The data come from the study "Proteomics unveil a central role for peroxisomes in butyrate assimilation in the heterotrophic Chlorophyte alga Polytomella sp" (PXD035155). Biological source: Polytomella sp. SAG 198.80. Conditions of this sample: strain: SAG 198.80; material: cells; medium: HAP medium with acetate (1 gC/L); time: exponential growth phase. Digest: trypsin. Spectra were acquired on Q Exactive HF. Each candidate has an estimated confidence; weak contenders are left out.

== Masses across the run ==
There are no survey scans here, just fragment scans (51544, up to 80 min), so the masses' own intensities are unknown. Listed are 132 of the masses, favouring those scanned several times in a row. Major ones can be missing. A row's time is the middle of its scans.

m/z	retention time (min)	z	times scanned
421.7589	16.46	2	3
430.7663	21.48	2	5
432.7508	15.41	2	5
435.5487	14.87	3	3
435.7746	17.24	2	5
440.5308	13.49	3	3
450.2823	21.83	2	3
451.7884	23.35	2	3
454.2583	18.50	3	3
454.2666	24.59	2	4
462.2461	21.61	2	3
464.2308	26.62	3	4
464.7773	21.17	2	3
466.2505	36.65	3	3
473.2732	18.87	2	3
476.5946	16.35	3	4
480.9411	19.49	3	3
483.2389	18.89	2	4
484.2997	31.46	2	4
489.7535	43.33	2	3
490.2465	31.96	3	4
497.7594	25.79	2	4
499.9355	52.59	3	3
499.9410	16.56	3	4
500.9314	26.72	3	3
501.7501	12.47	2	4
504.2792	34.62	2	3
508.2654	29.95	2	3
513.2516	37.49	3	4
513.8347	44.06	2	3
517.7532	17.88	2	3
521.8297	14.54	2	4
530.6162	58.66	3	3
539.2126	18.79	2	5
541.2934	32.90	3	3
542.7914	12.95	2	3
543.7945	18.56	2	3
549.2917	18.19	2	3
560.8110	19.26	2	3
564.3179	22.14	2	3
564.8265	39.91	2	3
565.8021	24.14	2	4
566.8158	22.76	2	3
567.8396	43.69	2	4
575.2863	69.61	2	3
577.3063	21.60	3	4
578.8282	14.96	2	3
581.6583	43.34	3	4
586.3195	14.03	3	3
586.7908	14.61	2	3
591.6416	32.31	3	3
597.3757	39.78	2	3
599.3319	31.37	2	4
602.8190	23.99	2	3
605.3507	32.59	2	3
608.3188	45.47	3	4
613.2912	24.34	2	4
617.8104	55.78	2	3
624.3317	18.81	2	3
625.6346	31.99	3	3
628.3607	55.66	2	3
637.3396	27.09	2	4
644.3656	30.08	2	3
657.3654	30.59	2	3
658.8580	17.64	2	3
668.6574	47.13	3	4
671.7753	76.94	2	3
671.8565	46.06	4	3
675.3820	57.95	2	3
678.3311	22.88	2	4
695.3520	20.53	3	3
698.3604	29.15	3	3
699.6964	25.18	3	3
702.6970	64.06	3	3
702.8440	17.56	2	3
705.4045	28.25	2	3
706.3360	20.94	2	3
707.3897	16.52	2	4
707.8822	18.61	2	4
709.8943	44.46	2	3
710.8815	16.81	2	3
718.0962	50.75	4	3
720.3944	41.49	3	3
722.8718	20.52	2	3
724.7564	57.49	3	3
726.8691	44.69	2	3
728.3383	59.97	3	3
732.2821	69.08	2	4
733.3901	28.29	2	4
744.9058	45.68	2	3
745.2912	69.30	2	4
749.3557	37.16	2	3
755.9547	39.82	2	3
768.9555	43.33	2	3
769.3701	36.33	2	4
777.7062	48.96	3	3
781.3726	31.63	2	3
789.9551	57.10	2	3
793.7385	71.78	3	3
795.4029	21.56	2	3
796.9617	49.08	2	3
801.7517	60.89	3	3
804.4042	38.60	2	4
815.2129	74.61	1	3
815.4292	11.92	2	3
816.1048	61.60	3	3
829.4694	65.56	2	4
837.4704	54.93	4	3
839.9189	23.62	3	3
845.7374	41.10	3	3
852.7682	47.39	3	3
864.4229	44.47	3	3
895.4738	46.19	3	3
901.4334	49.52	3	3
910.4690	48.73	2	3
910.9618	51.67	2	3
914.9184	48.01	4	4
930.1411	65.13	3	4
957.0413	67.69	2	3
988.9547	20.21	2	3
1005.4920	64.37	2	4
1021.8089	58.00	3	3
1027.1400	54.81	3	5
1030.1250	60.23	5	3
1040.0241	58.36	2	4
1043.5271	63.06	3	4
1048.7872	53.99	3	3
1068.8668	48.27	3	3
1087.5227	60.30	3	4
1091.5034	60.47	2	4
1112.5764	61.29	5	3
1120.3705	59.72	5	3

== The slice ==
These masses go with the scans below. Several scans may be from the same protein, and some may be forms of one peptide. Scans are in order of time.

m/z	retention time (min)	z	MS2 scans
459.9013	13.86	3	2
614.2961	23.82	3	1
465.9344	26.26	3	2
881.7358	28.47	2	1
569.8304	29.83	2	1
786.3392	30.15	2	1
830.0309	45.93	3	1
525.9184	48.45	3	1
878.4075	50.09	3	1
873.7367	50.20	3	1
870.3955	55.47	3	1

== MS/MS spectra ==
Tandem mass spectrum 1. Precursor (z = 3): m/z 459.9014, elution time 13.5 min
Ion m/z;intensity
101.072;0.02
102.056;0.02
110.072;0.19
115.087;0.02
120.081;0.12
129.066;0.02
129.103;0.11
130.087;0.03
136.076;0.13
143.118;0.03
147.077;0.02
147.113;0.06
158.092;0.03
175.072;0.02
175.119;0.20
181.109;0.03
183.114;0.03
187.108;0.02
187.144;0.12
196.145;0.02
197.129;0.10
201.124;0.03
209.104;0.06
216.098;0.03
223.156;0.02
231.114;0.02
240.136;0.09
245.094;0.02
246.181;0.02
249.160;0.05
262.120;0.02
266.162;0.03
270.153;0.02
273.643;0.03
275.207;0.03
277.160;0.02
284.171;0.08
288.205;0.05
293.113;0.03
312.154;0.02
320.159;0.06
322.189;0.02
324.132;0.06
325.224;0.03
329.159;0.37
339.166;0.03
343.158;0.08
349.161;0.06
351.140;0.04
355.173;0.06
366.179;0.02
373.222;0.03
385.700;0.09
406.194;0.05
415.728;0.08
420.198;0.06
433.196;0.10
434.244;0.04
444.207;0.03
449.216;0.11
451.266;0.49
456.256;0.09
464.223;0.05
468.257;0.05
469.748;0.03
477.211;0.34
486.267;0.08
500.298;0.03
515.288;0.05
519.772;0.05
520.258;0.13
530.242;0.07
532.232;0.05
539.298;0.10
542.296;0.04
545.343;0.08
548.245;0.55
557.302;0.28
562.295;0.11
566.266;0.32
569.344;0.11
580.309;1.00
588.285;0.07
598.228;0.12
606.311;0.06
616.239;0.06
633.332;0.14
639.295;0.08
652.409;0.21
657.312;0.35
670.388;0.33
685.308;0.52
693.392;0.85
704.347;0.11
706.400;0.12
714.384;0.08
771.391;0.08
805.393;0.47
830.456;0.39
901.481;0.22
Leading candidate: [Gln->pyro-Glu]-QLDHAHLEYIR
Match probability: 99%
From: Phospho-2-dehydro-3-deoxyheptonate aldolase (PPAR00522_LOCUS17952, A0A7S0YNX8, Polytomella parva)
What each peak is: imm. Q (101.072), imm. E (102.056), imm. H (110.072), imm. Y (136.076), y1-NH3 (158.092), y1 (175.119), internal HA-CO (181.109), a2 (197.129), internal HA (209.104), y2 (288.205), internal EY (293.113), a3 (312.154), internal AHL (322.189), internal DHA (324.132), b6 2+ (343.158), internal LDH (366.179), y6 2+ (415.728), y3-NH3 (434.244), a4 (449.216), y3 (451.266), b8 2+ (464.223), b4 (477.211), y8 2+ (519.772), b5-H2O (530.242), b5 (548.245), y4-H2O (562.295), y4 (580.309), a6 (657.312), b6 (685.308), y5 (693.392), y6 (830.456), y7 (901.481)

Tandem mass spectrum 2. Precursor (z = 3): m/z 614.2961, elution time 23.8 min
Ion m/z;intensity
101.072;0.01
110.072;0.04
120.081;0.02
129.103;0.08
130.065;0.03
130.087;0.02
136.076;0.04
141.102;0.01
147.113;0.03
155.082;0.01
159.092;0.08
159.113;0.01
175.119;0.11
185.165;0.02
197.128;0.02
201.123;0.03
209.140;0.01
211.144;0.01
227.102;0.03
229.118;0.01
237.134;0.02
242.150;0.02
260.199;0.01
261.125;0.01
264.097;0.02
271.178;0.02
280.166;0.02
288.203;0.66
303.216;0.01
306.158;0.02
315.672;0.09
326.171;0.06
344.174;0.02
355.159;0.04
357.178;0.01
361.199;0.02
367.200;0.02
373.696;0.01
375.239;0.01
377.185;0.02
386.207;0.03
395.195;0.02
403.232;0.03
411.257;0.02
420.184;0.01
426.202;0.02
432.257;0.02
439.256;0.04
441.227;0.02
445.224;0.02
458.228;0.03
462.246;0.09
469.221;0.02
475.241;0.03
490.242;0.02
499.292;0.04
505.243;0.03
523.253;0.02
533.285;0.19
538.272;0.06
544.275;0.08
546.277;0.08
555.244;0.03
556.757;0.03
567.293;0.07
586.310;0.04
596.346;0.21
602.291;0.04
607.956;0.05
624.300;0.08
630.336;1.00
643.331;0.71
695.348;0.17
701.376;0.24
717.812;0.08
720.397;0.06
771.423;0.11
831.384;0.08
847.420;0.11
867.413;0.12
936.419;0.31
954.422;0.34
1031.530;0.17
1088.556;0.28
Leading candidate: VSSVGHGADGSWAPATWR
Match probability: 99%
From: Phospho-2-dehydro-3-deoxyheptonate aldolase (PPAR00522_LOCUS17952, A0A7S0YNX8, Polytomella parva)
What each peak is: imm. H (110.072), imm. W (159.092), a2 (159.113), y1 (175.119), y5 2+ (315.672), y2-NH3 (344.174), y2 (361.199), y3-NH3 (445.224), y3 (462.246), y15 3+ (523.253), y4 (533.285), b6 (567.293), y5 (630.336), b8 (695.348), y6 (701.376), b11-H2O (936.419), b11 (954.422)

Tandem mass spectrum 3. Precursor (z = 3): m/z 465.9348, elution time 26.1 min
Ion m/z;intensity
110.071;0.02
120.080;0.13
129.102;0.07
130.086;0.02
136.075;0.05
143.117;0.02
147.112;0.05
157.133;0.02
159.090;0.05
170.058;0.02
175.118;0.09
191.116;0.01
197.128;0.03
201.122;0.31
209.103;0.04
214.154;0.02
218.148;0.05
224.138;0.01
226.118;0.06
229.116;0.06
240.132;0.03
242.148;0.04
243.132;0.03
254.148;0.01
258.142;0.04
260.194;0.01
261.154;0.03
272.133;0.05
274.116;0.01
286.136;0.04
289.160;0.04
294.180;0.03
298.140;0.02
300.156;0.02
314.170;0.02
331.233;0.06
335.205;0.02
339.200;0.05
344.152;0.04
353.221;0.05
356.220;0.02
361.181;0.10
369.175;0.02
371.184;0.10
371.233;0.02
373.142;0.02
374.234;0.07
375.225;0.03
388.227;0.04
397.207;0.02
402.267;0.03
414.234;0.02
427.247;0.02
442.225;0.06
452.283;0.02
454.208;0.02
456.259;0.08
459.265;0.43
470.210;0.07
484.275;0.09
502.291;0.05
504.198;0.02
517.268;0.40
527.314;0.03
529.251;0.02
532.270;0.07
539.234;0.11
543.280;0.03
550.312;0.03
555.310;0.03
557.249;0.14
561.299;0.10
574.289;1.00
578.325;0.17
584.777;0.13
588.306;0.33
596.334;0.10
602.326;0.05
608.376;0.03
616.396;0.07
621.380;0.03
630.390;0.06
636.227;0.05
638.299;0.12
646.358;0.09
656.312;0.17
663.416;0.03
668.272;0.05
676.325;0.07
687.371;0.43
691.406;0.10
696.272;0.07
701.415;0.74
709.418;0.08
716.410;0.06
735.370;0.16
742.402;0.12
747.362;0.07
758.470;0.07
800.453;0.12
Leading candidate: EKLPQLIDAVNR
Match probability: 99%
From: Phospho-2-dehydro-3-deoxyheptonate aldolase (PPAR00522_LOCUS17952, A0A7S0YNX8, Polytomella parva)
What each peak is: y1 (175.118), b2-H2O (240.132), b2 (258.142), y2-NH3 (272.133), internal DAV (286.136), y2 (289.160), internal LPQ (339.200), b3-H2O (353.221), y3 (388.227), internal LPQL (452.283), y4 (459.265), y5 (574.289), b5-H2O (578.325), b5 (596.334), b11-H2O 2+ (602.326), y6 (687.371), b6-H2O (691.406), b6 (709.418), y7 (800.453)

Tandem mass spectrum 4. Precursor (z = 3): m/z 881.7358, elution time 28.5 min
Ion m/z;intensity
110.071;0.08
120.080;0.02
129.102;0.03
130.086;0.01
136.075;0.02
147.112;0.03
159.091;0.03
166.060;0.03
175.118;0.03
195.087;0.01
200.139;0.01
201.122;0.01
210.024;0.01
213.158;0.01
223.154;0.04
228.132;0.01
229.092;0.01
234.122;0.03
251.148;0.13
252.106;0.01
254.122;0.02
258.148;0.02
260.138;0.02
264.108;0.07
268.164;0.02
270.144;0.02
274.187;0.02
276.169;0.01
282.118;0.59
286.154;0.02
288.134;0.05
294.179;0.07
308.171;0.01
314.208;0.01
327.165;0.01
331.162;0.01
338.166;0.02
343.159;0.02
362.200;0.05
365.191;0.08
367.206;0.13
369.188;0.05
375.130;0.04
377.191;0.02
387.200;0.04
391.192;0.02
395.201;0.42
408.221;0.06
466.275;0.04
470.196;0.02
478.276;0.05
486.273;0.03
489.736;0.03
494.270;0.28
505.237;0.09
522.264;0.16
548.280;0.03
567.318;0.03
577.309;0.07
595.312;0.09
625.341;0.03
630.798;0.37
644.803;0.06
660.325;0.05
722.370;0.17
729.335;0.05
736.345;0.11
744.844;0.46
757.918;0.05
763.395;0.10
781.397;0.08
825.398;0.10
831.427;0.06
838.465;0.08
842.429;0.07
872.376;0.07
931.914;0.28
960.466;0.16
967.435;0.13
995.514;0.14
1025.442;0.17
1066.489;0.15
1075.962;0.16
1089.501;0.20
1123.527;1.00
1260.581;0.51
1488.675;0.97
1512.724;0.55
Leading candidate: SGHIVTWVC[Carbamidomethyl]DPMHGNTETVNNFK
Match probability: 99%
From: Phospho-2-dehydro-3-deoxyheptonate aldolase (PPAR00522_LOCUS17952, A0A7S0YNX8, Polytomella parva)
What each peak is: imm. H (110.071), imm. F (120.080), y1-H2O (129.102), y1-NH3 (130.086), y1 (147.112), imm. W (159.091), internal GH (195.087), internal VT (201.122), internal IV (213.158), internal NN (229.092), a3 (254.122), internal TW-CO (260.138), b3-H2O (264.108), y2-H2O (276.169), b3 (282.118), internal WV (286.154), internal TW (288.134), y2 (294.179), internal GHI (308.171), internal IVT (314.208), a4 (367.206), internal VTW-H2O (369.188), internal VC[Carbamidomethyl]D (375.130), b4-H2O (377.191), internal VTW (387.200), y3-NH3 (391.192), b4 (395.201), y3 (408.221), a5 (466.275), b5 (494.270), y4-NH3 (505.237), y4 (522.264), a6 (567.318), b6-H2O (577.309), b6 (595.312), y11 2+ (630.798), y6 (722.370), y13 2+ (744.844), b7 (781.397), y16 2+ (931.914), y10 (1123.527), y11 (1260.581), y13 (1488.675)
Apparently also in the isolation window: IHNLFTHDFYLSQK, 2+, precursor 881.95. Ions: b2 (251.148), y3 (362.200), b3 (365.191), b4 (478.276), b5 (625.341)

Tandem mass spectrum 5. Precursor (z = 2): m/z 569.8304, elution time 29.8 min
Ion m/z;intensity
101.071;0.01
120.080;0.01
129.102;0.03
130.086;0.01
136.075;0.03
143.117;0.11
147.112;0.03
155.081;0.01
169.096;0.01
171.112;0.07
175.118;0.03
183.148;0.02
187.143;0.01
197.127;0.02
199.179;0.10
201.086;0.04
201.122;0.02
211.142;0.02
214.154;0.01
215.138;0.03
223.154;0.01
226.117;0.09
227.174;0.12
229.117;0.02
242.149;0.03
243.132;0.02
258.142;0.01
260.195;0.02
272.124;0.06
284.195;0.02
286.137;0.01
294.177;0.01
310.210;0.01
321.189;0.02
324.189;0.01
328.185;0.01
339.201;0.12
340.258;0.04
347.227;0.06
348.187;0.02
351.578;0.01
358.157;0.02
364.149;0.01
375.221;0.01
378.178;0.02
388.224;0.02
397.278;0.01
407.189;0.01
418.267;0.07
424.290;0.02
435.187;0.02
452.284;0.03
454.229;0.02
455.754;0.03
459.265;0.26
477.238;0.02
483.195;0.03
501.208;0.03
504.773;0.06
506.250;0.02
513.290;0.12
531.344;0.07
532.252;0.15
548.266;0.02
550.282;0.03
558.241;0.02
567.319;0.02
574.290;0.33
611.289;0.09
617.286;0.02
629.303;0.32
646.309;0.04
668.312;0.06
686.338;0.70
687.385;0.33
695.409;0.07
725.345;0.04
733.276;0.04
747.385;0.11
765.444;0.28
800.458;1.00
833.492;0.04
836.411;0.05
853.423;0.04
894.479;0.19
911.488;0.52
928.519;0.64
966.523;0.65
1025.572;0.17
Against scan 3, the neutral mass is about 257.14 Da lighter. Shared peaks include scan 3's y1, y3, y4, y5 and y7. Shifted by that mass: that scan's b5 to 339.201 (b3 here), b6 to 452.284 (b4 here).
Leading candidate: LPQLIDAVNR
Match probability: 99%
From: Phospho-2-dehydro-3-deoxyheptonate aldolase (PPAR00522_LOCUS17952, A0A7S0YNX8, Polytomella parva)
What each peak is: imm. Q (101.071), y1 (175.118), a2 (183.148), internal LI-CO (199.179), internal ID-CO (201.122), b2 (211.142), internal PQ (226.117), internal LI (227.174), internal ID (229.117), internal DAV (286.137), b3-H2O (321.189), b3 (339.201), y3 (388.224), a4 (424.290), b4 (452.284), y8-H2O 2+ (455.754), y4 (459.265), y9-NH3 2+ (504.773), y9 2+ (513.290), y5 (574.290), y7 (800.458), y8-NH3 (911.488), y8 (928.519), y9 (1025.572)
Apparently also in the isolation window: AVAEAYLASLK, 2+, precursor 568.32. Ions: y1 (147.112), b2 (171.112), b3 (242.149), y2 (260.195), y3 (347.227), y5 (531.344), y7 (765.444)

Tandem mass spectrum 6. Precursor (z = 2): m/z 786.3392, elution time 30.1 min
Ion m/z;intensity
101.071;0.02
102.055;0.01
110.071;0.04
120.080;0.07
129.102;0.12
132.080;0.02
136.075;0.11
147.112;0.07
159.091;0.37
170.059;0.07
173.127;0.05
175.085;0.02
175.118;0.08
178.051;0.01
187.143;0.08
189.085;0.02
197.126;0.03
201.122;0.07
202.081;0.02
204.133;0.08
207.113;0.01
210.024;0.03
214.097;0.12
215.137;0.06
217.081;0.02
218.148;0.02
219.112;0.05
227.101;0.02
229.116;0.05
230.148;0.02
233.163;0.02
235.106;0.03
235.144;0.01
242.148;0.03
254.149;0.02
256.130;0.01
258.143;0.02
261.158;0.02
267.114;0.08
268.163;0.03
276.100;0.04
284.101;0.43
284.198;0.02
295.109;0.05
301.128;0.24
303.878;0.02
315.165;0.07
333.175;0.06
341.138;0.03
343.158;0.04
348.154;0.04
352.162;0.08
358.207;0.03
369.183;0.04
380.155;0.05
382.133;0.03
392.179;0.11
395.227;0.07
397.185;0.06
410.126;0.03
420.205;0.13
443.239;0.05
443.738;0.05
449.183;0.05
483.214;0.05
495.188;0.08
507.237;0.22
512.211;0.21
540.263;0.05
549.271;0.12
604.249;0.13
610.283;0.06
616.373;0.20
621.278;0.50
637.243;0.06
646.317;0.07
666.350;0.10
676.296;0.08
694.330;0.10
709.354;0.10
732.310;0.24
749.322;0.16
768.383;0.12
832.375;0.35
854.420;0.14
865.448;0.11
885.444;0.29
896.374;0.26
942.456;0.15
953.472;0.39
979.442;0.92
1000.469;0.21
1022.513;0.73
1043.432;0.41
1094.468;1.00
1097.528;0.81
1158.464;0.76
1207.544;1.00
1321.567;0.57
Leading candidate: WNLDFM[Oxidation]QNSSEGK
Match probability: 99%
From: Phospho-2-dehydro-3-deoxyheptonate aldolase (PPAR00522_LOCUS17952, A0A7S0YNX8, Polytomella parva)
What each peak is: imm. Q (101.071), imm. E (102.055), imm. F (120.080), y1-H2O (129.102), y1 (147.112), imm. W (159.091), y2 (204.133), b2-NH3 (284.101), b2 (301.128), y3-H2O (315.165), y3 (333.175), internal NLD (343.158), b3-NH3 (397.185), y4 (420.205), y5 (507.237), b4-NH3 (512.211), y6-NH3 (604.249), y6 (621.278), y7-NH3 (732.310), y8-CH4SO (832.375), y8 (896.374), y9-CH4SO (979.442), y9 (1043.432), y10-CH4SO (1094.468), y10 (1158.464), y11-CH4SO (1207.544)

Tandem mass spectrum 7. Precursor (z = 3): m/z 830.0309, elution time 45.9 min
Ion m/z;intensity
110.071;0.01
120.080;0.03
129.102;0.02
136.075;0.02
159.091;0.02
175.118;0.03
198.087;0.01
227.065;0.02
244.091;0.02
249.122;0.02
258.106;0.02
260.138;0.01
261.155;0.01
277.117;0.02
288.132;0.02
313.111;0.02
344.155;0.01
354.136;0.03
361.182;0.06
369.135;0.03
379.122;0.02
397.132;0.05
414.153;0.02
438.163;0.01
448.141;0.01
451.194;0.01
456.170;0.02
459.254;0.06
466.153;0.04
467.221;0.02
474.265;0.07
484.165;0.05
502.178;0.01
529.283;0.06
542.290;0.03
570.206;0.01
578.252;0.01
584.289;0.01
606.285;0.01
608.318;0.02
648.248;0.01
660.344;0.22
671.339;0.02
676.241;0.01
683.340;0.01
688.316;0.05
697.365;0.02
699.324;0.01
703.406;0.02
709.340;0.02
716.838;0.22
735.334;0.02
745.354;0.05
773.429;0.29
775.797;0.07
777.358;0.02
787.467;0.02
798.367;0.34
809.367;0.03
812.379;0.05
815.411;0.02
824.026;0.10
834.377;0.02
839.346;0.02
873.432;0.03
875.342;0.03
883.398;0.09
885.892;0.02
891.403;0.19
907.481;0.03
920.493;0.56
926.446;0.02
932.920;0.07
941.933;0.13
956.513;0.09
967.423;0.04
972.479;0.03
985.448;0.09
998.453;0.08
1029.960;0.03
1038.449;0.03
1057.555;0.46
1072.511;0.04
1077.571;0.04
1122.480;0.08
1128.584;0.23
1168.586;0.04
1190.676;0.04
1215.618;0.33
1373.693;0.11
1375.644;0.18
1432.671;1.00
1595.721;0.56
Leading candidate: QDSTSSTWYGC[Carbamidomethyl]SAHFLWIGER
Match probability: 99%
From: Phospho-2-dehydro-3-deoxyheptonate aldolase (PPAR00522_LOCUS17952, A0A7S0YNX8, Polytomella parva)
What each peak is: imm. H (110.071), imm. F (120.080), imm. Y (136.075), imm. W (159.091), y1 (175.118), b2-NH3 (227.065), b2 (244.091), internal TW-CO (260.138), internal TW (288.132), b3-H2O (313.111), y3-NH3 (344.155), y3 (361.182), internal TWY (451.194), y4 (474.265), b5-NH3 (502.178), y8 2+ (529.283), y10 2+ (608.318), y5 (660.344), y12 2+ (716.838), y6 (773.429), b14-H2O 2+ (775.797), y13 2+ (798.367), p-H2O 3+ (824.026), b8-H2O (875.342), y14 2+ (891.403), y7 (920.493), y15-H2O 2+ (932.920), y15 2+ (941.933), y16 2+ (985.448), y8 (1057.555), y9 (1128.584), y10 (1215.618), y11 (1375.644), y12 (1432.671), y13 (1595.721)

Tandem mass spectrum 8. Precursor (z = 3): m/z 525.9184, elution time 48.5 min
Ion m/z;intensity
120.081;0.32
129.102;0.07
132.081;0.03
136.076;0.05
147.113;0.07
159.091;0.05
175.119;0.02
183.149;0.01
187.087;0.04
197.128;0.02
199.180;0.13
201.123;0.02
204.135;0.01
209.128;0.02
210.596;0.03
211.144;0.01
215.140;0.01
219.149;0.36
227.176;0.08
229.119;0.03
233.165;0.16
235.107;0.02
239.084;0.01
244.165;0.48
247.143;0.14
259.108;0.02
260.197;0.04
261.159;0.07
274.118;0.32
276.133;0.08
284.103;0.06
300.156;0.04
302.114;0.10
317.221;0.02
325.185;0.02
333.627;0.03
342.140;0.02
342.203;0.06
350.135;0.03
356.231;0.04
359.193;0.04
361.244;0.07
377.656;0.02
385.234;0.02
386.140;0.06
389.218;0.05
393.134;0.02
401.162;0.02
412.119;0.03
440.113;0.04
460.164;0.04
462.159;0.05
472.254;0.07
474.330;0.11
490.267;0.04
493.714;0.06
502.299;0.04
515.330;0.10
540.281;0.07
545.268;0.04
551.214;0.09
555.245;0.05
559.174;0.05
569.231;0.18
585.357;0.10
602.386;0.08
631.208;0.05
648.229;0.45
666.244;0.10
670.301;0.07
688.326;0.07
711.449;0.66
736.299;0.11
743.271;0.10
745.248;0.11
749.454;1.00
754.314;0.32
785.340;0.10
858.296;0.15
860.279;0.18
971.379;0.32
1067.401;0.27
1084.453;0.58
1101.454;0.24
Leading candidate: no reliable match

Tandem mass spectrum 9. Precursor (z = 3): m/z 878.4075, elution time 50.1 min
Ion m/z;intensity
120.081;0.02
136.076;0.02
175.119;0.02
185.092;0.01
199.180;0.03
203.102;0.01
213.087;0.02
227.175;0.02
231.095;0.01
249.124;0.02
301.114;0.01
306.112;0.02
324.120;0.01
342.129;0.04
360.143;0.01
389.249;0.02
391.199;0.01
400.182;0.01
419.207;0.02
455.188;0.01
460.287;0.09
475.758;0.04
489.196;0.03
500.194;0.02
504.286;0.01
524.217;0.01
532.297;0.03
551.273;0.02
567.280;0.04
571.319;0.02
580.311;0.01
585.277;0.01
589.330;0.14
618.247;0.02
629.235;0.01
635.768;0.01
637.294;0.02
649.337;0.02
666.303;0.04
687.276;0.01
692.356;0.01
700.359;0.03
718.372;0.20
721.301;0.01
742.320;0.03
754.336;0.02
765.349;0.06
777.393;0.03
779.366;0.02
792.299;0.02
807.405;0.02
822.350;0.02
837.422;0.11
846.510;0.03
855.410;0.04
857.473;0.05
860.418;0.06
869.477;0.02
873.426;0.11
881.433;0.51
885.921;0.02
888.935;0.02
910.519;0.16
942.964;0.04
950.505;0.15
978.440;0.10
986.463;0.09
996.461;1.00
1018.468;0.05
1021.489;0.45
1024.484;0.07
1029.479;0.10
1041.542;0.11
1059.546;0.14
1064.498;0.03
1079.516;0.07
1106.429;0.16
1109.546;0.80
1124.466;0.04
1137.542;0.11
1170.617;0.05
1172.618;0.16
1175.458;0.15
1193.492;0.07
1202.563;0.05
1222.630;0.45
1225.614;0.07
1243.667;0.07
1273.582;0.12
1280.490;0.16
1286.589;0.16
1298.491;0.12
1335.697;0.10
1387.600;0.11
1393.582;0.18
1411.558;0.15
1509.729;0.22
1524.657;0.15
Leading candidate: ETEFYTSHEC[Propionamide]LLLDYEEALTR
Match probability: 85%
From: Phospho-2-dehydro-3-deoxyheptonate aldolase (PPAR00522_LOCUS17952, A0A7S0YNX8, Polytomella parva)
What each peak is: imm. F (120.081), imm. Y (136.076), y1 (175.119), internal LL-CO (199.180), a2 (203.102), b2-H2O (213.087), internal LL (227.175), b2 (231.095), b3-H2O (342.129), b3 (360.143), y3 (389.249), internal TSHE (455.188), y4 (460.287), b4-H2O (489.196), y5-H2O (571.319), y5 (589.330), y6-H2O (700.359), y6 (718.372), y7 (881.433), y8-H2O (978.440), y8 (996.461), b9-H2O (1106.429), y9 (1109.546), b9 (1124.466), y18 2+ (1137.542), y10 (1222.630), b10-H2O (1280.490), b10 (1298.491), y11 (1335.697), b11-H2O (1393.582), b12 (1524.657)

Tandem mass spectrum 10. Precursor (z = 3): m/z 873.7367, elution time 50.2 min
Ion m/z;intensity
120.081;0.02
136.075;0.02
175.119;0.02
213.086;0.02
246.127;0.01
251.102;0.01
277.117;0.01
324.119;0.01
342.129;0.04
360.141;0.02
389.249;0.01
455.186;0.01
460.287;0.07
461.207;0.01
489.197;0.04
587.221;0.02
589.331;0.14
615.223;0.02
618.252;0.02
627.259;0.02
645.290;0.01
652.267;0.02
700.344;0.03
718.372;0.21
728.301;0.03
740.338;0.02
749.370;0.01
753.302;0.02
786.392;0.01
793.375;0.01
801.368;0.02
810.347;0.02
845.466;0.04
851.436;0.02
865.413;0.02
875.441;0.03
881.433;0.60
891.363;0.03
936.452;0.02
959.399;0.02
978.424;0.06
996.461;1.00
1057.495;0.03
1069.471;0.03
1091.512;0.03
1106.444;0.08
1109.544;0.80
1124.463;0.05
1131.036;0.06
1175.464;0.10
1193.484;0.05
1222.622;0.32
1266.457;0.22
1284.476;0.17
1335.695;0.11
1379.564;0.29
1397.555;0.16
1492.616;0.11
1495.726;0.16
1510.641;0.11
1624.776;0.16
Compared with scan 9, the neutral mass is about 14.01 Da lighter. Shared peaks include that scan's y4, y5, y6, y7, y8, y9, y10 and y11. Shifted by that mass: that scan's b10 to 1284.476, b12 to 1510.641.
Leading candidate: ETEFYTSHEC[Carbamidomethyl]LLLDYEEALTR
Match probability: 99%
From: Phospho-2-dehydro-3-deoxyheptonate aldolase (PPAR00522_LOCUS17952, A0A7S0YNX8, Polytomella parva)
What each peak is: imm. F (120.081), imm. Y (136.075), y1 (175.119), b2-H2O (213.086), internal EF (277.117), b3-H2O (342.129), b3 (360.141), y3 (389.249), internal TSHE (455.186), y4 (460.287), b4-H2O (489.197), y5 (589.331), b5-H2O (652.267), y6 (718.372), b6-H2O (753.302), y7 (881.433), y8 (996.461), b9-H2O (1106.444), y9 (1109.544), b9 (1124.463), y10 (1222.622), b10-H2O (1266.457), b10 (1284.476), y11 (1335.695), b11-H2O (1379.564), b11 (1397.555), b12-H2O (1492.616), y12 (1495.726), b12 (1510.641), y13 (1624.776)

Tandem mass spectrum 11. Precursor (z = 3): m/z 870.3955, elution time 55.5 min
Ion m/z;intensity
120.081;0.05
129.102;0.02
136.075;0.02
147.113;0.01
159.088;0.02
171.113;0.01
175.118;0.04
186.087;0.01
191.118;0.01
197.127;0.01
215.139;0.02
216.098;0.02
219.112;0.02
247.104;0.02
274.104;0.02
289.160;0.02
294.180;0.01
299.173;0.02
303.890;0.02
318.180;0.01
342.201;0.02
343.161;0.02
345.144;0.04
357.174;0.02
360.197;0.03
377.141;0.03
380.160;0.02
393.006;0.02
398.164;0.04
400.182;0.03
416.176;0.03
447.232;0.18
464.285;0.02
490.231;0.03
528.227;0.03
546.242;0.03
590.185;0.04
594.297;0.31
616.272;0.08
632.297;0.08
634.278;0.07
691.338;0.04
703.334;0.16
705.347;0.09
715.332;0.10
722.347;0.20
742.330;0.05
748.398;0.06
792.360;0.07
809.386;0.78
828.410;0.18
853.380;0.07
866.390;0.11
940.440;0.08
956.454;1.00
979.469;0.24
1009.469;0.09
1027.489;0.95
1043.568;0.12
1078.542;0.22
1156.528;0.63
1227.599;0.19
Leading candidate: AATGDAFVLFGGDC[Carbamidomethyl]AEAFSQFSANR
Match probability: 99%
From: Phospho-2-dehydro-3-deoxyheptonate aldolase (PPAR00522_LOCUS17952, A0A7S0YNX8, Polytomella parva)
What each peak is: imm. F (120.081), y1 (175.118), internal AN (186.087), internal AF-CO (191.118), internal SQ (216.098), internal AF (219.112), internal TGD (274.104), y2 (289.160), internal AFV (318.180), y3 (360.197), internal FGGD (377.141), b5-H2O (398.164), b5 (416.176), y4 (447.232), y5 (594.297), b7-H2O (616.272), b7 (634.278), b8-H2O (715.332), y6 (722.347), y7-NH3 (792.360), y7 (809.386), b9-H2O (828.410), y8 (956.454), y9-H2O (1009.469), y9 (1027.489), y10 (1156.528)

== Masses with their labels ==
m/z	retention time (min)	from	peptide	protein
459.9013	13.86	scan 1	[Gln->pyro-Glu]-QLDHAHLEYIR	Phospho-2-dehydro-3-deoxyheptonate aldolase (A0A7S0YNX8)
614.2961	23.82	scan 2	VSSVGHGADGSWAPATWR	Phospho-2-dehydro-3-deoxyheptonate aldolase (A0A7S0YNX8)
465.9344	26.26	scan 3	EKLPQLIDAVNR	Phospho-2-dehydro-3-deoxyheptonate aldolase (A0A7S0YNX8)
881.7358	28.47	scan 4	SGHIVTWVC[Carbamidomethyl]DPMHGNTETVNNFK	Phospho-2-dehydro-3-deoxyheptonate aldolase (A0A7S0YNX8)
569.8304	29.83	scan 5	LPQLIDAVNR	Phospho-2-dehydro-3-deoxyheptonate aldolase (A0A7S0YNX8)
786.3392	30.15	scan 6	WNLDFM[Oxidation]QNSSEGK	Phospho-2-dehydro-3-deoxyheptonate aldolase (A0A7S0YNX8)
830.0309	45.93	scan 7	QDSTSSTWYGC[Carbamidomethyl]SAHFLWIGER	Phospho-2-dehydro-3-deoxyheptonate aldolase (A0A7S0YNX8)
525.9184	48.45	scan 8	not assigned	-
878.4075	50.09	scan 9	ETEFYTSHEC[Propionamide]LLLDYEEALTR	Phospho-2-dehydro-3-deoxyheptonate aldolase (A0A7S0YNX8)
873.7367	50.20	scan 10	ETEFYTSHEC[Carbamidomethyl]LLLDYEEALTR	Phospho-2-dehydro-3-deoxyheptonate aldolase (A0A7S0YNX8)
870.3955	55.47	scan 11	AATGDAFVLFGGDC[Carbamidomethyl]AEAFSQFSANR	Phospho-2-dehydro-3-deoxyheptonate aldolase (A0A7S0YNX8)

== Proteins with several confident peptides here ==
- Scans 1, 2, 3, 4, 5, 6, 7, 9, 10 and 11: 9 peptides of Phospho-2-dehydro-3-deoxyheptonate aldolase (PPAR00522_LOCUS17952, A0A7S0YNX8, Polytomella parva). These scans cover residues 49-66, 111-135, 240-252, 282-323, 326-336 and 384-418 of its 507 residues.